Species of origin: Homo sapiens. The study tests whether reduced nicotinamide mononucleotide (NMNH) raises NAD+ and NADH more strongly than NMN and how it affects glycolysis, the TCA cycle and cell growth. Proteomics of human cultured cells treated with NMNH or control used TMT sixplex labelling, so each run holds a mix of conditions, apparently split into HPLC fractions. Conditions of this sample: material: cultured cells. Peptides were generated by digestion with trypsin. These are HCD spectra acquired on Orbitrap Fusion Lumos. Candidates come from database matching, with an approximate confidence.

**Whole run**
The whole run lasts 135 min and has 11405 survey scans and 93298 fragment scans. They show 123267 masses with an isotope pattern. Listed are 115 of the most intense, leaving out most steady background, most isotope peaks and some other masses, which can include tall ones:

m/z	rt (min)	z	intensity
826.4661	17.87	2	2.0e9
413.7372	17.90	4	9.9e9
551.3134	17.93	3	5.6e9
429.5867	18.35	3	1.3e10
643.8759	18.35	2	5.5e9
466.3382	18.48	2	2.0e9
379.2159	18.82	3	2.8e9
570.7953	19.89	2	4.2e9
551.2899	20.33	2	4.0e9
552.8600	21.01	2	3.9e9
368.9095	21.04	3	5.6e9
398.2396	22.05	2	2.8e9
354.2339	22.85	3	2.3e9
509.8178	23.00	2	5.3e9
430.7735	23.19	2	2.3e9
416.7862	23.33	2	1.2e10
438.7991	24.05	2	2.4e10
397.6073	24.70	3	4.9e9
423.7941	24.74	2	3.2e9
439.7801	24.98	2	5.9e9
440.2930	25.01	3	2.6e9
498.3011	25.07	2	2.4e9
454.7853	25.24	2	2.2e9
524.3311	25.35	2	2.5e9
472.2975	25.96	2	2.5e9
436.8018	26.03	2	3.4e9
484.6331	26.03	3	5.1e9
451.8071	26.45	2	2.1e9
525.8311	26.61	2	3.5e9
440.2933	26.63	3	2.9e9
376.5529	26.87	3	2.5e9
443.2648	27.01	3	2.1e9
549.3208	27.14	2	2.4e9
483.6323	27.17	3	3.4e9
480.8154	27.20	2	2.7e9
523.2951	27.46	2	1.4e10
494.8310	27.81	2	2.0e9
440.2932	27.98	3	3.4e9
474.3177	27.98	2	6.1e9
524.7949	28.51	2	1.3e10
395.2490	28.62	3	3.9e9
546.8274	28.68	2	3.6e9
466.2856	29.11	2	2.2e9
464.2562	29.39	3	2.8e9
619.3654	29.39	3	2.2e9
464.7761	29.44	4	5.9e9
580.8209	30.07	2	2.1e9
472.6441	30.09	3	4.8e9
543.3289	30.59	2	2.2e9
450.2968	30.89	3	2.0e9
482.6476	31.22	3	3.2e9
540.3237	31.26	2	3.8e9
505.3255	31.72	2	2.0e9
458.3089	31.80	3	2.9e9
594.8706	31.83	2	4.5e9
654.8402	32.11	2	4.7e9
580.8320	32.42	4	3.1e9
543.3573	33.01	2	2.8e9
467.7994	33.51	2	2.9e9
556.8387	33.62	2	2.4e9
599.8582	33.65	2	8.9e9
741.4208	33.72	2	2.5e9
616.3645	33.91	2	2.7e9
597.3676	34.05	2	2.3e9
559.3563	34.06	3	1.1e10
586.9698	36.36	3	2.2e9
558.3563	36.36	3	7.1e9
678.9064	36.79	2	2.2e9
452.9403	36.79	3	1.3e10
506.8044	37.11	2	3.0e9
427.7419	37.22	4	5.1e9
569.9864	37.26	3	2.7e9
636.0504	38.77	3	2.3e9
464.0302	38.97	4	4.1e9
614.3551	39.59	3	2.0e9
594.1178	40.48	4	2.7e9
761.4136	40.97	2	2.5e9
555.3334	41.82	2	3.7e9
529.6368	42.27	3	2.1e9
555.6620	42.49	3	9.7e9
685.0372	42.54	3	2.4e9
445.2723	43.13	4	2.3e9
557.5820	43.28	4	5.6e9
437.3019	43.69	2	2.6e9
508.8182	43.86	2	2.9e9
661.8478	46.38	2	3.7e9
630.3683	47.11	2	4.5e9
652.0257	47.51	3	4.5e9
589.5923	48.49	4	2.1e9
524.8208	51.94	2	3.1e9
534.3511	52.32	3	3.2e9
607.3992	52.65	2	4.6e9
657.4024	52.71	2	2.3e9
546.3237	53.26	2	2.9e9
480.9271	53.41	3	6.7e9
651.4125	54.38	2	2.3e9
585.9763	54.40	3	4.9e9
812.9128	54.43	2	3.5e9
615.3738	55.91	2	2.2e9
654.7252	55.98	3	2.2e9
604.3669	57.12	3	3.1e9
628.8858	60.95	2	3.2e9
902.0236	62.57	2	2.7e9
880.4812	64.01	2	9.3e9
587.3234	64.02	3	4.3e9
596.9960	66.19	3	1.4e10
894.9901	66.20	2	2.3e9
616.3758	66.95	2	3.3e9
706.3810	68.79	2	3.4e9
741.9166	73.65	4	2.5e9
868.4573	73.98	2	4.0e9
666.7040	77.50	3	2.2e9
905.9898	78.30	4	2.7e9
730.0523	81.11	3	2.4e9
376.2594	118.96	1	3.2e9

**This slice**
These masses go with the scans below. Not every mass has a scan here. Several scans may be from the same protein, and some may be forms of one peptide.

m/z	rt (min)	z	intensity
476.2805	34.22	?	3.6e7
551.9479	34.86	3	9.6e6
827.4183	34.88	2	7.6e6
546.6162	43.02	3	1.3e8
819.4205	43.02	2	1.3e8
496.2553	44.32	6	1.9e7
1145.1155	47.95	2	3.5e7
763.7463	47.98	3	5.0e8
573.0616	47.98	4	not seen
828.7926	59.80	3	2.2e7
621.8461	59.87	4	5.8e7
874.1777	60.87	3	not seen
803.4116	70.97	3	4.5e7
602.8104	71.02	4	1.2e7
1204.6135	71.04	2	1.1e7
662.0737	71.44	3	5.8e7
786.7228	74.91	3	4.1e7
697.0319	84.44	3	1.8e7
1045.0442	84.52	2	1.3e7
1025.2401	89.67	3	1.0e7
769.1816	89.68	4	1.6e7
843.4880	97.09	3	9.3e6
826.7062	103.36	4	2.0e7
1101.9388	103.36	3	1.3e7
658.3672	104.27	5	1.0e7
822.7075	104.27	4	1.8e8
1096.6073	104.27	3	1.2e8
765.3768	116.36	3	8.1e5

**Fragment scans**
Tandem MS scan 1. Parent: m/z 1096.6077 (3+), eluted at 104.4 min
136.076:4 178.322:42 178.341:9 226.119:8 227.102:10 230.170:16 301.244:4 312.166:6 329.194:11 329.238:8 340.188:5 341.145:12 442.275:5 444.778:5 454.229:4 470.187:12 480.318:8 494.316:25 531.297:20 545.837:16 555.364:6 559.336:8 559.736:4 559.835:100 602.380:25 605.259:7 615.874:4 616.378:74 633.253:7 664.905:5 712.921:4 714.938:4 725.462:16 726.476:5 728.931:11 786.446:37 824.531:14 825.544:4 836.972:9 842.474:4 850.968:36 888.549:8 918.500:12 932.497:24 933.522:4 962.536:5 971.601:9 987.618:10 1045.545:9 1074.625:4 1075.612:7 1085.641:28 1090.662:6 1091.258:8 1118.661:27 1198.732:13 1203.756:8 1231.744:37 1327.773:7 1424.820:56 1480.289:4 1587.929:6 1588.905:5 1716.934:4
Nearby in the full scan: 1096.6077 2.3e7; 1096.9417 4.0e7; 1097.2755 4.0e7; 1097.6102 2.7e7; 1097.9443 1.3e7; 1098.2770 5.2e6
Hits:
  (tmt)-VSDK(tmt)VMIPQDEYPEINFVGLLIGPR: 0.99
Fragment matches:
136.076  immonium Y
226.119  internal PQ
227.102  internal PE
230.170  whole tag
301.244  a1
312.166  y3-NH3
329.194  y3
329.238  b1
340.188  internal PEI
341.145  internal PQD
442.275  y4
444.778  b4++
454.229  internal IPQD
470.187  internal PQDE
494.316  b5++
531.297  b3
555.364  y5
559.835  b6++
616.378  b7++
633.253  internal PQDEY
664.905  b8++
712.921  y13++
725.462  y7
728.931  b9++
786.446  b10++
824.531  y8
850.968  b11++
888.549  b4
932.497  b12++
971.601  y9
987.618  b5
1045.545  b14++
1085.641  y10
1090.662  a6
1118.661  b6
1198.732  y11
1203.756  a7
1231.744  b7
1327.773  y12
1424.820  y13
1716.934  y15

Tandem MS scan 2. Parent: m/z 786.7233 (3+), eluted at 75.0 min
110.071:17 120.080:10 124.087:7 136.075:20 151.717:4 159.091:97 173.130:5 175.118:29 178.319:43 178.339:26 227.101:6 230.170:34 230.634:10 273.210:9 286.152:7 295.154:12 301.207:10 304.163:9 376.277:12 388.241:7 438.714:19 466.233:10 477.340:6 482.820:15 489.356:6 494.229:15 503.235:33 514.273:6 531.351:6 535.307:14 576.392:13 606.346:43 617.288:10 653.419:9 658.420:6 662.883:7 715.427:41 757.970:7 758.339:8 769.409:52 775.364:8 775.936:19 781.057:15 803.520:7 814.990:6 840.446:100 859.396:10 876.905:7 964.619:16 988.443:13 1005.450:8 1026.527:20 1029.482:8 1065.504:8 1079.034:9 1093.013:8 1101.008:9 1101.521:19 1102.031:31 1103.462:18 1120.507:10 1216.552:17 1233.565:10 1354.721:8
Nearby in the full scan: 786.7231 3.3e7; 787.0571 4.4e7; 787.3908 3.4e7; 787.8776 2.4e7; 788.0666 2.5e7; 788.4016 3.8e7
Hits:
  (tmt)-ASFAYAWVLDETGEERER: 0.99
Fragment matches:
120.080  immonium F
136.075  immonium Y
159.091  immonium W
175.118  y1
230.170  whole tag
230.634  y3++
273.210  a1
286.152  y2-H2O
295.154  y4++
301.207  b1
304.163  y2
388.241  b2
438.714  y7++
494.229  y8-H2O++
503.235  y8++
535.307  b3
606.346  b4
617.288  y10++
758.339  y6-NH3
769.409  b5
775.364  y6
781.057  p-NH3+++
840.446  b6
859.396  y7-NH3
876.905  y14++
988.443  y8-NH3
1005.450  y8
1026.527  b7
1029.482  y17++
1103.462  y9-NH3
1120.507  y9
1216.552  y10-NH3
1233.565  y10

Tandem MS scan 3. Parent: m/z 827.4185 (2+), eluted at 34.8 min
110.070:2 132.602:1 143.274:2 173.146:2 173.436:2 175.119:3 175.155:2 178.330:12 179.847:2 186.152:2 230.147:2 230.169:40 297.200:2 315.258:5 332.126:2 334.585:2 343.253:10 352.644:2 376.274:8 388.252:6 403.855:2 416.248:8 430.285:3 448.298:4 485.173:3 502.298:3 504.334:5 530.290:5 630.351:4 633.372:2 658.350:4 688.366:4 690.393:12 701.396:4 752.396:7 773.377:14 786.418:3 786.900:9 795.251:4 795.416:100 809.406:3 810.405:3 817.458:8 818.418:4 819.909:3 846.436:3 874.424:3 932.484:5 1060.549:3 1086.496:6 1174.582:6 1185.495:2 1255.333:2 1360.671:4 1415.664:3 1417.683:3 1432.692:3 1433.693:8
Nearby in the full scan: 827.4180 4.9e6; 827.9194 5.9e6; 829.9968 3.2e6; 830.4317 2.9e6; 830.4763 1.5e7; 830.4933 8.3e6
Hits:
  (tmt)-WNQDTM(ox)EQK(tmt): 0.99
Fragment matches:
230.169  whole tag
376.274  y1
388.252  a1
416.248  b1
502.298  a2
504.334  y2
530.290  b2
630.351  a3
633.372  y3
658.350  b3
773.377  b4
795.416  p-CH4SO++
817.458  y5-CH4SO
818.418  p-H2O++
874.424  b5
932.484  y6-CH4SO
1060.549  y7-CH4SO
1086.496  b7-CH4SO
1174.582  y8-CH4SO

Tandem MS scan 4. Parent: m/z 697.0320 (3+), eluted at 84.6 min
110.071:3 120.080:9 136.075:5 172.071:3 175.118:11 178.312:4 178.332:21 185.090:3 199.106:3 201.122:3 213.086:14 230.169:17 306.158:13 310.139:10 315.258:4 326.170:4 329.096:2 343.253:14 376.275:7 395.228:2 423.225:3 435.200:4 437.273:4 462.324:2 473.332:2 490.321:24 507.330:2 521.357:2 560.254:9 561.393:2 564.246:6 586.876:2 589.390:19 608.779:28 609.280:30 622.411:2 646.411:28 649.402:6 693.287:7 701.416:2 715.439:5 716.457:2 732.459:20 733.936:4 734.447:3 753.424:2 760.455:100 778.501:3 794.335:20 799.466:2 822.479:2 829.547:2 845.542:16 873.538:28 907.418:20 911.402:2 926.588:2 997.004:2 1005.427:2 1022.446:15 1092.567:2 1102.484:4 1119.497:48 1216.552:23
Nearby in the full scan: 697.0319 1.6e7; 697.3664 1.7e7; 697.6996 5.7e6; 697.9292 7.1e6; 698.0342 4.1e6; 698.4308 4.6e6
Hits:
  (tmt)-LFVGNLPPDITEEEMR: 0.99
Fragment matches:
120.080  immonium F
172.071  internal GN
175.118  y1
185.090  internal PD-CO
213.086  internal PD
230.169  whole tag
306.158  y2
310.139  internal PPD
315.258  a1
326.170  internal PDI
343.253  b1
423.225  internal LPPD
435.200  y3
462.324  a2
490.321  b2
560.254  y9++
561.393  a3
564.246  y4
589.390  b3
608.779  y10++
609.280  y10++ iso1
646.411  b4
693.287  y5
732.459  a5
760.455  b5
794.335  y6
845.542  a6
873.538  b6
907.418  y7
1005.427  y8-NH3
1022.446  y8
1119.497  y9
1216.552  y10

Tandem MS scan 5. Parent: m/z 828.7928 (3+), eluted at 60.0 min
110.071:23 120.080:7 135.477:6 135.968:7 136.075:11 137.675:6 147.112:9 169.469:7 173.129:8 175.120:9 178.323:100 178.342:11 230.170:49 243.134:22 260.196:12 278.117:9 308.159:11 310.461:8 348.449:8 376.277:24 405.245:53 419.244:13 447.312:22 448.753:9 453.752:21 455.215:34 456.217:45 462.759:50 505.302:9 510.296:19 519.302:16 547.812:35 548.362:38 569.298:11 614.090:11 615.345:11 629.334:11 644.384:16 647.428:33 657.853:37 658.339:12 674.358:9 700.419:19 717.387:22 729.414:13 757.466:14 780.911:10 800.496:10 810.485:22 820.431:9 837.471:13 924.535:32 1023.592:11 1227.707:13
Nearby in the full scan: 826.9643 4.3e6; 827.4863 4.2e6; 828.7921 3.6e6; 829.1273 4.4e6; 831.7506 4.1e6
Hits:
  DK(tmt)VAGHSLGYGFVNYVTAK(tmt): 0.98
Fragment matches:
110.071  immonium H
120.080  immonium F
136.075  immonium Y
230.170  whole tag
376.277  y1
419.244  b6++
447.312  y2
453.752  b7-H2O++
462.759  b7++
510.296  b8-H2O++
519.302  b8++
547.812  b9++
548.362  y3
629.334  b10++
647.428  y4
657.853  b11++
700.419  b5
780.911  b13++
810.485  y5
837.471  b6
924.535  y6
1023.592  y7
1227.707  y9

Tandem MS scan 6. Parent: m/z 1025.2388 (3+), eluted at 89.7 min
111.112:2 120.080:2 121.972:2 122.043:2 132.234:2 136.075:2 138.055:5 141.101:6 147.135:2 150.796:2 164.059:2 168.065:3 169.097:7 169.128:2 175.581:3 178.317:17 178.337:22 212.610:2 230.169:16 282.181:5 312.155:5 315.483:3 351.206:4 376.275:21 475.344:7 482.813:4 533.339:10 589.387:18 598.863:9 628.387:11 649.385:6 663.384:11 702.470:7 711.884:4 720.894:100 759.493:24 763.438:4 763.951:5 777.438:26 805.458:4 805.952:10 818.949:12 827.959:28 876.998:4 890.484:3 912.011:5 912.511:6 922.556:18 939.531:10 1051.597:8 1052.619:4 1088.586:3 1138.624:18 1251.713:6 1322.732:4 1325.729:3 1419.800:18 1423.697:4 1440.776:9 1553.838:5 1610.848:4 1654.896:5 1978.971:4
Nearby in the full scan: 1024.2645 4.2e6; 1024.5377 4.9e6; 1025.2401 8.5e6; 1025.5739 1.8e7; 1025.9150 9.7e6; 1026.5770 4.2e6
Hits:
  (tmt)-K(tmt)YTLTMEDLTPALSEYGINVK(tmt): 0.99
Fragment matches:
136.075  immonium Y
141.101  internal PA-CO
169.097  internal PA
230.169  whole tag
282.181  internal PAL
376.275  y1
475.344  y2
482.813  b4++
533.339  b5++
589.387  y3
598.863  b6++
663.384  b7++
702.470  y4
711.884  b8-H2O++
720.894  b8++
759.493  y5
777.438  b9++
818.949  b10-H2O++
827.959  b10++
912.011  b12++
912.511  b12++ iso1
922.556  y6
1051.597  y7
1138.624  y8
1251.713  y9
1322.732  y10
1419.800  y11
1440.776  b8
1654.896  b10

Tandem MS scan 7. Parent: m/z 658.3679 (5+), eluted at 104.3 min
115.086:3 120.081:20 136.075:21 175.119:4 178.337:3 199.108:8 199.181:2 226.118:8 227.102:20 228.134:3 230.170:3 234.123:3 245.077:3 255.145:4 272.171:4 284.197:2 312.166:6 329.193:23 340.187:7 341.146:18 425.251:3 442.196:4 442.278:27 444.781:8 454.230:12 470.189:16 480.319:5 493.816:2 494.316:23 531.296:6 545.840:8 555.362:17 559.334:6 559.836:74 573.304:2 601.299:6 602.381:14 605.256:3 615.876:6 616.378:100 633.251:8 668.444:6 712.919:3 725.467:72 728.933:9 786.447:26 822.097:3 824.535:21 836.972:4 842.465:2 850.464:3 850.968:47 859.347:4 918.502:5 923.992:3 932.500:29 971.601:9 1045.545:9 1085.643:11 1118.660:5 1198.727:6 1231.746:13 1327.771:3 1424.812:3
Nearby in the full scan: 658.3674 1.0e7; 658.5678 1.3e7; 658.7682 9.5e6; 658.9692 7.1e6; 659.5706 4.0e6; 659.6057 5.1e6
Same neutral mass as scan 1, at another charge and at about the same time. The peaks in common include that scan's y7, y8, y9, y10, y11, y12, y13 and y13++.
Hits:
  (tmt)-VSDK(tmt)VMIPQDEYPEINFVGLLIGPR: 0.99
Fragment matches:
120.081  immonium F
136.075  immonium Y
175.119  y1
199.108  internal PE-CO
226.118  internal PQ
227.102  internal PE
228.134  internal IN
230.170  whole tag
245.077  internal DE
255.145  y2-NH3
272.171  y2
284.197  internal GLL
312.166  y3-NH3
329.193  y3
340.187  internal PEI
341.146  internal PQD
425.251  y4-NH3
442.278  y4
444.781  b4++
454.230  internal IPQD
470.189  internal PQDE
494.316  b5++
531.296  b3
555.362  y5
559.836  b6++
601.299  internal PEINF
616.378  b7++
633.251  internal PQDEY
668.444  y6
712.919  y13++
725.467  y7
728.933  b9++
786.447  b10++
824.535  y8
850.464  y15-NH3++
850.968  b11++
923.992  b12-NH3++
932.500  b12++
971.601  y9
1045.545  b14++
1085.643  y10
1118.660  b6
1198.727  y11
1231.746  b7
1327.771  y12
1424.812  y13

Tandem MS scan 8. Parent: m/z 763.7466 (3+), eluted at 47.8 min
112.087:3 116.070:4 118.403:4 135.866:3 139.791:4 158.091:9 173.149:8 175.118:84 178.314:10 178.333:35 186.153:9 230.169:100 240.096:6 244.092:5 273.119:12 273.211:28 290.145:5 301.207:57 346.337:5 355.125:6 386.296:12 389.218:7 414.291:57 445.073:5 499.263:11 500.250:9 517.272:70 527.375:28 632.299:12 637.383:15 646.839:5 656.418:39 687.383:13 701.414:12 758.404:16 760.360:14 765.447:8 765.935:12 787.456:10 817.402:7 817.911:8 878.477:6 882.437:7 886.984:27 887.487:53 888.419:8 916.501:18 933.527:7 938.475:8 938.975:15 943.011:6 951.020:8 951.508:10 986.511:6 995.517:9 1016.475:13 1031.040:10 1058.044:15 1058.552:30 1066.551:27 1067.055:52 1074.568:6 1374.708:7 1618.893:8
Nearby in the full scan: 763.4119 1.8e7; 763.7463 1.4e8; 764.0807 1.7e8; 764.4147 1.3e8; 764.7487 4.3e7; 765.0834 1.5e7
Hits:
  (tmt)-ALIEMEK(tmt)QQQDQVDR: 0.99
Fragment matches:
112.087  immonium R-NH3
158.091  y1-NH3
175.118  y1
230.169  whole tag
244.092  internal QD
273.119  y2-NH3
273.211  a1
290.145  y2
301.207  b1
386.296  a2
389.218  y3
414.291  b2
499.263  y4-H2O
500.250  y4-NH3
517.272  y4
527.375  b3
632.299  y5
637.383  b7++
656.418  b4
701.414  b8++
760.360  y6
765.447  b9++
787.456  b5
817.402  y11++
817.911  y11++ iso1
878.477  b11-NH3++
886.984  b11++
887.487  b11++ iso1
888.419  y7
916.501  b6
938.475  y13++
938.975  y13++ iso1
951.020  b12++
986.511  y14-NH3++
1016.475  y8

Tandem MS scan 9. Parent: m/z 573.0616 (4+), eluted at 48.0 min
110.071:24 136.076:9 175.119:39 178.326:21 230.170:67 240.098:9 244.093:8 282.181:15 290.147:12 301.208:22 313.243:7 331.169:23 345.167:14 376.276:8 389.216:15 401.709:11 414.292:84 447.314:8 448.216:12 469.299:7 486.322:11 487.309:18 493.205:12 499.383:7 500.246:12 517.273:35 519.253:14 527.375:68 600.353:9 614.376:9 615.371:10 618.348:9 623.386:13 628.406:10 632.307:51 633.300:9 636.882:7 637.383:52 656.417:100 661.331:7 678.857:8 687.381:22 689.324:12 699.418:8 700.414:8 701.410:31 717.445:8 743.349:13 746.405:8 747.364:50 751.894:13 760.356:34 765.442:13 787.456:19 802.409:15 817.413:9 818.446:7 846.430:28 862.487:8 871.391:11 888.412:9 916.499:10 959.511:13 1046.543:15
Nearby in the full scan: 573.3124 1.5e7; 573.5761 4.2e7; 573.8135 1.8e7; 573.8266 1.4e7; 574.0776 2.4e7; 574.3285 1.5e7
Same neutral mass as scan 8, at another charge and at about the same time. The peaks in common include scan 8's y1, y2, y3, y4, y5, y6, y7 and y11++.
Hits:
  (tmt)-ALIEMEK(tmt)QQQDQVDR: 0.99
Fragment matches:
175.119  y1
230.170  whole tag
244.093  internal QD
290.147  y2
301.208  b1
389.216  y3
414.292  b2
469.299  internal EK(tmt)-H2O
486.322  internal K(tmt)Q
487.309  internal EK(tmt)
499.383  a3
500.246  y4-NH3
517.273  y4
527.375  b3
618.348  internal MEK(tmt)
632.307  y5
637.383  b7++
656.417  b4
678.857  y9-NH3++
687.381  y9++
701.410  b8++
746.405  internal MEK(tmt)Q
751.894  y10++
760.356  y6
765.442  b9++
787.456  b5
817.413  y11++
871.391  y7-NH3
888.412  y7
916.499  b6

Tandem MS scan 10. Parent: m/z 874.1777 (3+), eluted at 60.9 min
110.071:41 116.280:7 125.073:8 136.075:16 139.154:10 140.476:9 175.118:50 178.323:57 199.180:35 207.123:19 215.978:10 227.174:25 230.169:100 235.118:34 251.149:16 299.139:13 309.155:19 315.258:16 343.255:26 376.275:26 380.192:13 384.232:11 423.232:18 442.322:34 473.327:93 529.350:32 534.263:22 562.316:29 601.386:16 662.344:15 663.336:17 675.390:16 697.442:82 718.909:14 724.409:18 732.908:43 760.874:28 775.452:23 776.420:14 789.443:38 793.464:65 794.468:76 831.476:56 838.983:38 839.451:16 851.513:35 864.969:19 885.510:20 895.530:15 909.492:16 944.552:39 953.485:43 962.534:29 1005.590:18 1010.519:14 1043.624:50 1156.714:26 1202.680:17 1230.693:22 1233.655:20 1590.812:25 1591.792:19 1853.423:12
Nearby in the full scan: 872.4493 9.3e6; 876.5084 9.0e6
Hits:
  (tmt)-LVSPAPGPGPQPHLVITEQPK(tmt): 0.99
Fragment matches:
110.071  immonium H
207.123  internal PH-CO
230.169  whole tag
235.118  internal PH
251.149  internal HL
309.155  internal PGPG
315.258  a1
343.255  b1
376.275  y1
380.192  internal PGPQ
442.322  b2
473.327  y2
529.350  b3
534.263  internal PGPGPQ
601.386  y3
697.442  b5
724.409  b13-NH3++
732.908  b13++
789.443  b14++
831.476  y5
838.983  b15++
851.513  b7
885.510  y14++
895.530  b16++
944.552  y6
962.534  y16++
1005.590  b9
1043.624  y7
1156.714  y8
1230.693  b11

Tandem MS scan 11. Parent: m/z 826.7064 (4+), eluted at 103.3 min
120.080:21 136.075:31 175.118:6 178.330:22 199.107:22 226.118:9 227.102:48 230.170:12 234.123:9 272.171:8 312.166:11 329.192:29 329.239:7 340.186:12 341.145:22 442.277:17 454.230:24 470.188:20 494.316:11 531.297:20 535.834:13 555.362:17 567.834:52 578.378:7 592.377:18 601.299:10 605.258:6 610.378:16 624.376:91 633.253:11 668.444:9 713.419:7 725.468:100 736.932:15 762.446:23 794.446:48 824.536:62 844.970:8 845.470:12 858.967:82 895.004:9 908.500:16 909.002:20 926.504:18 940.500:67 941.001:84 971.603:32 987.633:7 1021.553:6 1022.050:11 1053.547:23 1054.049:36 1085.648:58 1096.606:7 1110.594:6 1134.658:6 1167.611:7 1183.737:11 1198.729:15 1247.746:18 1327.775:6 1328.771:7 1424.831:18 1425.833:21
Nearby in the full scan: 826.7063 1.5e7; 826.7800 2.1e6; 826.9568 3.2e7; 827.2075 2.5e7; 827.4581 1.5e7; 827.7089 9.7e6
Compared with scan 7, this peptide measures about 15.99 Da heavier. Shared peaks include scan 7's y6, y7, y8, y9, y10, y11, y12 and y13. Moved by the same mass, divided by the ion's charge: that scan's b6 to 1134.658, b6++ to 567.834, b7 to 1247.746, b7++ to 624.376, b9++ to 736.932.
Hits:
  (tmt)-VSDK(tmt)VM(ox)IPQDEYPEINFVGLLIGPR: 0.99
Fragment matches:
120.080  immonium F
136.075  immonium Y
175.118  y1
199.107  internal PE-CO
226.118  internal PQ
227.102  internal PE
230.170  whole tag
272.171  y2
312.166  y3-NH3
329.192  y3
329.239  b1
340.186  internal PEI
341.145  internal PQD
442.277  y4
454.230  internal IPQD
470.188  internal PQDE
494.316  b5++
531.297  b3
555.362  y5
567.834  b6++
601.299  internal PEINF
624.376  b7++
633.253  internal PQDEY
668.444  y6
725.468  y7
736.932  b9++
794.446  b10++
824.536  y8
858.967  b11++
940.500  b12++
941.001  b12++ iso1
971.603  y9
987.633  b5
1053.547  b14++
1054.049  b14++ iso1
1085.648  y10
1134.658  b6
1198.729  y11
1247.746  b7
1327.775  y12
1328.771  y12 iso1
1424.831  y13
1425.833  y13 iso1

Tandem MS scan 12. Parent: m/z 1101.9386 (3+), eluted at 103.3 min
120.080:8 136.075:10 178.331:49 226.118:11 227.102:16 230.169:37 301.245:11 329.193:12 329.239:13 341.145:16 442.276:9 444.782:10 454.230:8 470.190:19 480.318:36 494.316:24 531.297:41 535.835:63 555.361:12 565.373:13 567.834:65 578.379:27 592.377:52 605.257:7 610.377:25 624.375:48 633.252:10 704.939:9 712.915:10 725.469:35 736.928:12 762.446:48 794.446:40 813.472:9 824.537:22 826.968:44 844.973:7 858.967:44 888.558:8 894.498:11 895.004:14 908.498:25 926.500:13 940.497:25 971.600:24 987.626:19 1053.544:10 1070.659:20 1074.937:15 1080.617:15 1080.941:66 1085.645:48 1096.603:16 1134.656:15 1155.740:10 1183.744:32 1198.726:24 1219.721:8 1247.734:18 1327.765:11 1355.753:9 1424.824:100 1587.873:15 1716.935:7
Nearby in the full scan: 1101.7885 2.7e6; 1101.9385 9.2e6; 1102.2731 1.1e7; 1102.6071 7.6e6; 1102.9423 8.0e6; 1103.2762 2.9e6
Same neutral mass as scan 11, in a different charge state and at about the same time. The peaks in common include scan 11's y5, y7, y8, y9, y10, y11, y12 and y13.
Hits:
  (tmt)-VSDK(tmt)VM(ox)IPQDEYPEINFVGLLIGPR: 0.99
Fragment matches:
120.080  immonium F
136.075  immonium Y
226.118  internal PQ
227.102  internal PE
230.169  whole tag
301.245  a1
329.193  y3
329.239  b1
341.145  internal PQD
442.276  y4
444.782  b4++
454.230  internal IPQD
470.190  internal PQDE
494.316  b5++
531.297  b3
555.361  y5
567.834  b6++
624.375  b7++
633.252  internal PQDEY
712.915  y13++
725.469  y7
736.928  b9++
794.446  b10++
824.537  y8
858.967  b11++
888.558  b4
940.497  b12++
971.600  y9
987.626  b5
1053.544  b14++
1070.659  b6-CH4SO
1085.645  y10
1134.656  b6
1183.744  b7-CH4SO
1198.726  y11
1247.734  b7
1327.765  y12
1424.824  y13
1587.873  b10
1716.935  b11

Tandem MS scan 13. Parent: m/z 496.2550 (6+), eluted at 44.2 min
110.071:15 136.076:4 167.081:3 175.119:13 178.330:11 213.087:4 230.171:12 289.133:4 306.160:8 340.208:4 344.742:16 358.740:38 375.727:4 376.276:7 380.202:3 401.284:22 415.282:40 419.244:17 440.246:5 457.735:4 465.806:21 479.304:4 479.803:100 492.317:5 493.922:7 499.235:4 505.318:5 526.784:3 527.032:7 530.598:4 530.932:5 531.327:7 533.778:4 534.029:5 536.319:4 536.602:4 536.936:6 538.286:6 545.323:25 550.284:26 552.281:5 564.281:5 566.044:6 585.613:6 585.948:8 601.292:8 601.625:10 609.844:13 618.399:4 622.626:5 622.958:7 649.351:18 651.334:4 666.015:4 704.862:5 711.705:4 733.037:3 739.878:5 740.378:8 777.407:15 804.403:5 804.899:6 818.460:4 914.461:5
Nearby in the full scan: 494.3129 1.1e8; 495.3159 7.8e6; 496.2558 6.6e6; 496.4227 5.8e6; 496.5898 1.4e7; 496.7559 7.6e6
Hits:
  (tmt)-EK(tmt)LEMEM(ox)EAARHEHQVMLMR: 0.95
Fragment matches:
110.071  immonium H
175.119  y1
230.171  whole tag
289.133  y2-NH3
306.160  y2
358.740  b2++
415.282  b3++
419.244  y3
457.735  y7++
479.803  b4++
536.319  b5-H2O++
536.602  y13+++
536.936  y13+++ iso1
545.323  b5++
550.284  y4
585.613  y14+++
585.948  y14+++ iso1
609.844  b6++
649.351  y5
739.878  y12++
777.407  y6
804.403  y13++
804.899  y13++ iso1

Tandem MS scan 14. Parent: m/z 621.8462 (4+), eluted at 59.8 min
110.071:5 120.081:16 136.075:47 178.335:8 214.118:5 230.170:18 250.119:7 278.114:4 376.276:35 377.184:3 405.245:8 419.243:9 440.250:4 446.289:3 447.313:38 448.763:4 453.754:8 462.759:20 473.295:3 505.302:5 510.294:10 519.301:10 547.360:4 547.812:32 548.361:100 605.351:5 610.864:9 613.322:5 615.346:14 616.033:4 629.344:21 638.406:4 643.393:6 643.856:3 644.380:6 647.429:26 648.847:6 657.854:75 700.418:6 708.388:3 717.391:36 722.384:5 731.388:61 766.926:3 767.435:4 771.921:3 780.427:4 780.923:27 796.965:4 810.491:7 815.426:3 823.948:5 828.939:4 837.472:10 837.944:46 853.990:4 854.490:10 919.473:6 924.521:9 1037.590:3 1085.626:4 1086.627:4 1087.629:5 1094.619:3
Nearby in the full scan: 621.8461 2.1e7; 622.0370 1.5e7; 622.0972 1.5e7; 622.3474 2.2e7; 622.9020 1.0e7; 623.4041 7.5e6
Same neutral mass as scan 5, in a different charge state and at about the same time. Shared peaks include scan 5's b10++, b11++, b13++, y1, y2, y3, y4 and y5.
Hits:
  DK(tmt)VAGHSLGYGFVNYVTAK(tmt): 0.99
Fragment matches:
110.071  immonium H
120.081  immonium F
136.075  immonium Y
214.118  internal VN
230.170  whole tag
250.119  internal NY-CO
278.114  internal NY
376.276  y1
377.184  internal VNY
419.243  b6++
447.313  y2
453.754  b7-H2O++
462.759  b7++
473.295  b2
510.294  b8-H2O++
519.301  b8++
547.812  b9++
548.361  y3
605.351  y9-H2O++
613.322  b15+++
629.344  b10++
643.393  b4
647.429  y4
648.847  b11-H2O++
657.854  b11++
700.418  b5
722.384  b12-H2O++
731.388  b12++
771.921  b13-H2O++
780.923  b13++
810.491  y5
828.939  b14-H2O++
837.472  b6
837.944  b14++
919.473  b15++
1037.590  b8
1094.619  b9

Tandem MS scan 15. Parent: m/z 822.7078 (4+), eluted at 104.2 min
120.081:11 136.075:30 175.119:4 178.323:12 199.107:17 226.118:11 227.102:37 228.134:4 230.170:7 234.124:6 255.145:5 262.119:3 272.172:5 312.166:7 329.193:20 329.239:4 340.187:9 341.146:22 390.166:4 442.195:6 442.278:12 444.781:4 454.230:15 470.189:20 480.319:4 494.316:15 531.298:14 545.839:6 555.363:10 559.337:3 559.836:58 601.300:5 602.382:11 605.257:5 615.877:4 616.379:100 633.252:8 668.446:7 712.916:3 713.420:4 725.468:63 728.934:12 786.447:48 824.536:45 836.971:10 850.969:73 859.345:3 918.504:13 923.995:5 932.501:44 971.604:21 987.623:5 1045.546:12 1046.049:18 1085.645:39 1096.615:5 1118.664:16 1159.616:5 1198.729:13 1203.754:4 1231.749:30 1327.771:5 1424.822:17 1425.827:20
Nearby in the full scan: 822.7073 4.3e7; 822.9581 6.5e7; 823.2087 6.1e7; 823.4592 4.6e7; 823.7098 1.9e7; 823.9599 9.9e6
Same neutral mass as scan 1, in a different charge state and at about the same time. Shared peaks include scan 1's y7, y8, y9, y10, y11, y12, y13 and y13++.
Hits:
  (tmt)-VSDK(tmt)VMIPQDEYPEINFVGLLIGPR: 0.99
Fragment matches:
120.081  immonium F
136.075  immonium Y
175.119  y1
199.107  internal PE-CO
226.118  internal PQ
227.102  internal PE
228.134  internal IN
230.170  whole tag
234.124  internal NF-CO
255.145  y2-NH3
262.119  internal NF
272.172  y2
312.166  y3-NH3
329.193  y3
329.239  b1
340.187  internal PEI
341.146  internal PQD
390.166  internal EYP
442.278  y4
444.781  b4++
454.230  internal IPQD
470.189  internal PQDE
494.316  b5++
531.298  b3
555.363  y5
559.836  b6++
601.300  internal PEINF
616.379  b7++
633.252  internal PQDEY
668.446  y6
712.916  y13++
713.420  y13++ iso1
725.468  y7
728.934  b9++
786.447  b10++
824.536  y8
850.969  b11++
923.995  b12-NH3++
932.501  b12++
971.604  y9
987.623  b5
1045.546  b14++
1046.049  b14++ iso1
1085.645  y10
1096.615  p+++
1118.664  b6
1198.729  y11
1203.754  a7
1231.749  b7
1327.771  y12
1424.822  y13
1425.827  y13 iso1

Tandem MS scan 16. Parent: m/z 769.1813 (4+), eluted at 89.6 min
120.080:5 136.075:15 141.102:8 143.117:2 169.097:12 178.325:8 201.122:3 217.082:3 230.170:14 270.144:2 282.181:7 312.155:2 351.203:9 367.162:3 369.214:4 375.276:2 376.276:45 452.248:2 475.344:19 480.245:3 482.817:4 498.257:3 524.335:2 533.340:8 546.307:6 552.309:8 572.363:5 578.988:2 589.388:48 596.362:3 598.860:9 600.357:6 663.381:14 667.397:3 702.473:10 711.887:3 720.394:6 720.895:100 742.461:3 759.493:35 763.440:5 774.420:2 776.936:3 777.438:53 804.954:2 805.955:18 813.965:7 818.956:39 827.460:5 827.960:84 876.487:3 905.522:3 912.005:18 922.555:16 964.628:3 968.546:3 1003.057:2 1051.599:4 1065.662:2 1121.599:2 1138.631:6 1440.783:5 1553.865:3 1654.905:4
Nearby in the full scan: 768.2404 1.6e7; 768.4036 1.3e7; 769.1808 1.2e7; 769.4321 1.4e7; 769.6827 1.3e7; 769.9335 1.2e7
Same neutral mass as scan 6, in a different charge state and at about the same time. Recurring here: scan 6's y1, y2, y3, y4, y5, y6, y7 and y8.
Hits:
  (tmt)-K(tmt)YTLTMEDLTPALSEYGINVK(tmt): 0.99
Fragment matches:
136.075  immonium Y
141.102  internal PA-CO
169.097  internal PA
201.122  internal LS
217.082  internal SE
230.170  whole tag
270.144  internal TPA
282.181  internal PAL
369.214  internal PALS
376.276  y1
475.344  y2
482.817  b4++
498.257  internal PALSE
524.335  b5-H2O++
533.340  b5++
572.363  y3-NH3
589.388  y3
598.860  b6++
663.381  b7++
702.473  y4
711.887  b8-H2O++
720.895  b8++
742.461  y5-NH3
759.493  y5
777.438  b9++
818.956  b10-H2O++
827.960  b10++
876.487  b11++
905.522  y6-NH3
912.005  b12++
922.555  y6
964.628  b4
968.546  b13++
1003.057  b14-H2O++
1051.599  y7
1065.662  b5
1121.599  y8-NH3
1138.631  y8
1440.783  b8
1553.865  b9
1654.905  b10

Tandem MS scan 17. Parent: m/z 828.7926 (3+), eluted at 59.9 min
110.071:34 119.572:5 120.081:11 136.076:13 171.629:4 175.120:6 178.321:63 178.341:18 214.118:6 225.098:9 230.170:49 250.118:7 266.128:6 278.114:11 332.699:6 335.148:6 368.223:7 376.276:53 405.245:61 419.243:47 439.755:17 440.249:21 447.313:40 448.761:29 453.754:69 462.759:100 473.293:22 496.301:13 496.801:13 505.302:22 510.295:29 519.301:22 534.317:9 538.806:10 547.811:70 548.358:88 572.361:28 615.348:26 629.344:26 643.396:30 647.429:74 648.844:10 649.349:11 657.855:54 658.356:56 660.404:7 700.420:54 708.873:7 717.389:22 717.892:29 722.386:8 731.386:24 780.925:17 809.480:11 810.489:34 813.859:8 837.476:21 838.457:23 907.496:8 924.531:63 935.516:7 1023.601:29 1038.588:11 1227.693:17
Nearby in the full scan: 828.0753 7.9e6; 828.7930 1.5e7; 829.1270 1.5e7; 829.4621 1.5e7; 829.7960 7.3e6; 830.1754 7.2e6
Same neutral mass as scan 14, in a different charge state and at about the same time. Recurring here: scan 14's b11++, b12++, b13++, y1, y2, y3, y4 and y5.
Hits:
  DK(tmt)VAGHSLGYGFVNYVTAK(tmt): 0.95
Fragment matches:
110.071  immonium H
120.081  immonium F
136.076  immonium Y
214.118  internal VN
225.098  internal HS
230.170  whole tag
250.118  internal NY-CO
278.114  internal NY
376.276  y1
419.243  b6++
447.313  y2
453.754  b7-H2O++
462.759  b7++
473.293  b2
510.295  b8-H2O++
519.301  b8++
538.806  b9-H2O++
547.811  b9++
548.358  y3
572.361  b3
629.344  b10++
643.396  b4
647.429  y4
648.844  b11-H2O++
649.349  b11-H2O++ iso1
657.855  b11++
658.356  b11++ iso1
700.420  b5
722.386  b12-H2O++
731.386  b12++
780.925  b13++
809.480  a6
810.489  y5
837.476  b6
924.531  y6
1023.601  y7
1227.693  y9

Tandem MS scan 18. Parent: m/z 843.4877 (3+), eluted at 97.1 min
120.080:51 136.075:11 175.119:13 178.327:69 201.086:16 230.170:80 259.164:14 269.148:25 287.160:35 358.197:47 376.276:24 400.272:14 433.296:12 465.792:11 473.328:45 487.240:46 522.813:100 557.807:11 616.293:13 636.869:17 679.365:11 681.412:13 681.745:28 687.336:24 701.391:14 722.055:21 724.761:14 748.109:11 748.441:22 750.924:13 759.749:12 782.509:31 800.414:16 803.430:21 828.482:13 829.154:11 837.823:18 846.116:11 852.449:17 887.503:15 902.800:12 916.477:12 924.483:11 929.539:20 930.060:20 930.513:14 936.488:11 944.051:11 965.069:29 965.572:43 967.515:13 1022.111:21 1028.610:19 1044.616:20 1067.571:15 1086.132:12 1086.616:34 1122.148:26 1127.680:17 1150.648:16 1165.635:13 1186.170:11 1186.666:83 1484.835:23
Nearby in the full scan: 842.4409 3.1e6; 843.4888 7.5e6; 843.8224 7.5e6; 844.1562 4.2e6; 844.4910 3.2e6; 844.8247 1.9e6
Hits:
  (tmt)-TLAEIAK(lac)VELDNMPLRGK(tmt): 0.35
Fragment matches:
230.170  whole tag
376.276  y1
400.272  y5++
433.296  y2
465.792  y6++
522.813  y7++
636.869  y9++
701.391  y10++
750.924  y11++
782.509  y5-NH3
1028.610  b7
1044.616  y7
1127.680  b8
1484.835  b11

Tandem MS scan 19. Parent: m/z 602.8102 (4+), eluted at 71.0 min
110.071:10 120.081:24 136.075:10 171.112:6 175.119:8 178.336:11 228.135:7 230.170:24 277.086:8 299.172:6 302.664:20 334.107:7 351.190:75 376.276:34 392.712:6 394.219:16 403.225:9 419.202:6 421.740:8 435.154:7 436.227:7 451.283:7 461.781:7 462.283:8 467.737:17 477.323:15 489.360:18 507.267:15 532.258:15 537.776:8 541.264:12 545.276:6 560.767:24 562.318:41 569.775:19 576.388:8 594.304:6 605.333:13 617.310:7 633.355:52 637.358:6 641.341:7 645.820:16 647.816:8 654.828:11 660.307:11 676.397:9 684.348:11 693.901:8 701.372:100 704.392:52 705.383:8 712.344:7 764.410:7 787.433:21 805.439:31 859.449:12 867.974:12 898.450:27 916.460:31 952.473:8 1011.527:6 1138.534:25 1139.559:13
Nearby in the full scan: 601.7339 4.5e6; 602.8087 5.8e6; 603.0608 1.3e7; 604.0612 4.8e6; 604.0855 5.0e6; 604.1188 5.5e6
Hits:
  (tmt)-FGQAATM(ox)EGIGAIGGTPPAFNR: 0.99
Fragment matches:
120.081  immonium F
171.112  internal GI
175.119  y1
228.135  internal GIG
230.170  whole tag
277.086  internal M(ox)E
299.172  internal GIGA
302.664  y5++
334.107  internal M(ox)EG
351.190  y6++
392.712  y7-H2O++
419.202  y3-NH3
435.154  internal TM(ox)EG
436.227  y3
507.267  y4
562.318  b3
633.355  b4
676.397  a5
684.348  y6-NH3
701.372  y6
704.392  b5
787.433  b6-H2O
805.439  b6
859.449  y8
898.450  y9-H2O
916.460  y9
952.473  b7
1011.527  y10-H2O
1138.534  b9

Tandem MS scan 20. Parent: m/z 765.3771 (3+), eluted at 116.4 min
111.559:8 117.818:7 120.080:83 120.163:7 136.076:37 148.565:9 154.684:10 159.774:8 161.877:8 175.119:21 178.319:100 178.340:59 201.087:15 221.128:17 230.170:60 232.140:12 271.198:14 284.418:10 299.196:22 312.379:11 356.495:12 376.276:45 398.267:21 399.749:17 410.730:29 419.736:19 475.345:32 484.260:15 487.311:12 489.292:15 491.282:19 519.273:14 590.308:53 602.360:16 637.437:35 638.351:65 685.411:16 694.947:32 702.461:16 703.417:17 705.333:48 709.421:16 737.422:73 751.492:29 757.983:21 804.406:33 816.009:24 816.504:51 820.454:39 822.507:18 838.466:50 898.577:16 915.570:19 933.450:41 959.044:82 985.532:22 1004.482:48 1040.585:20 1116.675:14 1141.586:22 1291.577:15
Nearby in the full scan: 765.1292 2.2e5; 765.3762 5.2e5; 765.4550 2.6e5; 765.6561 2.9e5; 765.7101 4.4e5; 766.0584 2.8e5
Hits: not identified

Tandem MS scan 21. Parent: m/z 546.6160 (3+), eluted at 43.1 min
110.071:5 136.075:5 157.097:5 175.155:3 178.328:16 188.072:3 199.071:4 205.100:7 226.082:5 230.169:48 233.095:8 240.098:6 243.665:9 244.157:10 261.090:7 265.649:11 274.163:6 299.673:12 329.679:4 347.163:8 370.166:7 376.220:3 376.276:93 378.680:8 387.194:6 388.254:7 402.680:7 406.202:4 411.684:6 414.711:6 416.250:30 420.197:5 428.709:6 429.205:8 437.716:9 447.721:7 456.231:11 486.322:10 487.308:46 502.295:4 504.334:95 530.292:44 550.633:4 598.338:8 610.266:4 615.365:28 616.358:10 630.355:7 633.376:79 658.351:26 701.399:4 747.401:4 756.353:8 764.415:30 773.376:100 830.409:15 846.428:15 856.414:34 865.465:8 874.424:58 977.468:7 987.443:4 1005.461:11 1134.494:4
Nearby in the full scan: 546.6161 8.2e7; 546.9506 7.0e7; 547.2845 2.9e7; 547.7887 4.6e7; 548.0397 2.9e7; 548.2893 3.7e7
Relative to scan 3, this peptide measures about 16.00 Da lighter. Shared peaks include scan 3's b1, b2, b3, b4, b5, y1, y2 and y3.
Hits:
  (tmt)-WNQDTMEQK(tmt): 0.99
Fragment matches:
205.100  internal TM-CO
230.169  whole tag
233.095  internal TM
244.157  y2-NH3++
261.090  internal ME
376.276  y1
388.254  a1
416.250  b1
486.322  y2-H2O
487.308  y2-NH3
502.295  a2
504.334  y2
530.292  b2
615.365  y3-H2O
630.355  a3
633.376  y3
658.351  b3
756.353  b4-NH3
764.415  y4
773.376  b4
846.428  a5
856.414  b5-H2O
865.465  y5
874.424  b5
977.468  a6
1005.461  b6

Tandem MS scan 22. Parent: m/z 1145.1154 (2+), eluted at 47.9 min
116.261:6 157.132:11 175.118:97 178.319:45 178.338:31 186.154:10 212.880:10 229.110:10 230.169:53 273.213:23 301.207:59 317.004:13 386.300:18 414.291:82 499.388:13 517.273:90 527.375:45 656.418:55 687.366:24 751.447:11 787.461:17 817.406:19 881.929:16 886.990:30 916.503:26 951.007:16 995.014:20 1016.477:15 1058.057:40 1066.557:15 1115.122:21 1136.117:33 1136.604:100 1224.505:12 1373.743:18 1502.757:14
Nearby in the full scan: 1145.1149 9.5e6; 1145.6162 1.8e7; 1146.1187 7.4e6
Same neutral mass as scan 9, in a different charge state and at about the same time. Shared peaks include that scan's b3, b4, b5, b6, y1, y4, y9++ and y11++.
Hits:
  (tmt)-ALIEMEK(tmt)QQQDQVDR: 0.99
Fragment matches:
175.118  y1
230.169  whole tag
273.213  a1
301.207  b1
386.300  a2
414.291  b2
499.388  a3
517.273  y4
527.375  b3
656.418  b4
687.366  y9++
787.461  b5
817.406  y11++
881.929  y12++
886.990  b11++
916.503  b6
951.007  b12++
995.014  y14++
1016.477  y8
1058.057  b14++
1136.117  p-H2O++
1136.604  p-NH3++
1373.743  y9
1502.757  y10

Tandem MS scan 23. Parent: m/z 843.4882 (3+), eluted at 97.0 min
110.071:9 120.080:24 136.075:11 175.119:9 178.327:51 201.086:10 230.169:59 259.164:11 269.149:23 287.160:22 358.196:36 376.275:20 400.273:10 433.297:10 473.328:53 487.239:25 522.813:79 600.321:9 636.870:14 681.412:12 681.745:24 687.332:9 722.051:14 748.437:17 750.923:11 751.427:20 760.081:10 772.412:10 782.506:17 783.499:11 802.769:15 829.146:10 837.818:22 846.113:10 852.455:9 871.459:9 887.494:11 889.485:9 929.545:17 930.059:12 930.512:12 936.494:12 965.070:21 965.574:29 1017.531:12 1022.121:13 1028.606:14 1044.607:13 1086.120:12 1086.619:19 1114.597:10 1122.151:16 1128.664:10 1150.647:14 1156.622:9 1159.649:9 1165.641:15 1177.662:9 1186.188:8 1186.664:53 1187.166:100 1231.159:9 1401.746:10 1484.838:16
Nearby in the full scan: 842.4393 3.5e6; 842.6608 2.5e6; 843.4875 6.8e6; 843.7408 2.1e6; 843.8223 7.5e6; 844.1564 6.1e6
Hits:
  (tmt)-TLAEIAK(lac)VELDNMPLRGK(tmt): 0.35
Fragment matches:
230.169  whole tag
376.275  y1
400.273  y5++
433.297  y2
522.813  y7++
636.870  y9++
750.923  y11++
751.427  y11++ iso1
782.506  y5-NH3
837.818  p-NH3+++
1028.606  b7
1044.607  y7
1159.649  y8
1401.746  y10
1484.838  b11

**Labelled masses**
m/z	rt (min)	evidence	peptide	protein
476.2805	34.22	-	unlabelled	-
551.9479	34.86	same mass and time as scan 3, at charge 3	(tmt)-WNQDTM(ox)EQK(tmt)	SF1
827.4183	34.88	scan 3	(tmt)-WNQDTM(ox)EQK(tmt)	SF1
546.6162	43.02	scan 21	(tmt)-WNQDTMEQK(tmt)	SF1
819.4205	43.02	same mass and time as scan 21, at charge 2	(tmt)-WNQDTMEQK(tmt)	SF1
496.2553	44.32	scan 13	(tmt)-EK(tmt)LEMEM(ox)EAARHEHQVMLMR	NONO
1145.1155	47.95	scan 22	(tmt)-ALIEMEK(tmt)QQQDQVDR	NONO
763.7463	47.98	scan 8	(tmt)-ALIEMEK(tmt)QQQDQVDR	NONO
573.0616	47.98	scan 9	(tmt)-ALIEMEK(tmt)QQQDQVDR	NONO
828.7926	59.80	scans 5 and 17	DK(tmt)VAGHSLGYGFVNYVTAK(tmt)	ELAVL1
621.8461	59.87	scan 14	DK(tmt)VAGHSLGYGFVNYVTAK(tmt)	ELAVL1
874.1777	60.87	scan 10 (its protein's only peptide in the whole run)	(tmt)-LVSPAPGPGPQPHLVITEQPK(tmt)	RELB (rests on one peptide)
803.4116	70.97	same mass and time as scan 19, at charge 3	(tmt)-FGQAATM(ox)EGIGAIGGTPPAFNR	NONO
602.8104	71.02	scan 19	(tmt)-FGQAATM(ox)EGIGAIGGTPPAFNR	NONO
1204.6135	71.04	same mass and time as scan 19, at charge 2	(tmt)-FGQAATM(ox)EGIGAIGGTPPAFNR	NONO
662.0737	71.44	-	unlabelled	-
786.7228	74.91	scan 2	(tmt)-ASFAYAWVLDETGEERER	HBS1L
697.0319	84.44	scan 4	(tmt)-LFVGNLPPDITEEEMR	NONO
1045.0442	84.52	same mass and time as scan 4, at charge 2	(tmt)-LFVGNLPPDITEEEMR	NONO
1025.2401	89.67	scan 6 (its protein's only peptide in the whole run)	(tmt)-K(tmt)YTLTMEDLTPALSEYGINVK(tmt)	TAF10 (rests on one peptide)
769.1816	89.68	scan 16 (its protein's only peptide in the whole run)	(tmt)-K(tmt)YTLTMEDLTPALSEYGINVK(tmt)	TAF10 (rests on one peptide)
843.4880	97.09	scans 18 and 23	(tmt)-TLAEIAK(lac)VELDNMPLRGK(tmt) (only a guess)	NONO, if the peptide is right
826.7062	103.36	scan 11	(tmt)-VSDK(tmt)VM(ox)IPQDEYPEINFVGLLIGPR	SF1
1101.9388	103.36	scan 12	(tmt)-VSDK(tmt)VM(ox)IPQDEYPEINFVGLLIGPR	SF1
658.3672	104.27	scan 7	(tmt)-VSDK(tmt)VMIPQDEYPEINFVGLLIGPR	SF1
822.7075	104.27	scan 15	(tmt)-VSDK(tmt)VMIPQDEYPEINFVGLLIGPR	SF1
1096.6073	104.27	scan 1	(tmt)-VSDK(tmt)VMIPQDEYPEINFVGLLIGPR	SF1
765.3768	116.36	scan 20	unlabelled	-

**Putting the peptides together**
- Scans 1, 3, 7, 11, 12, 15 and 21: 2 peptides of Splicing factor 1 (SF1, Q15637). These scans cover residues 22-30 and 136-160 of its 639 residues.
- Scans 4, 8, 9, 13, 19 and 22: 4 peptides of Non-POU domain-containing octamer-binding protein (NONO, Q15233). These scans cover residues 76-91, 273-287, 294-313 and 435-456 of its 471 residues. Scans 18 and 23 may belong here too.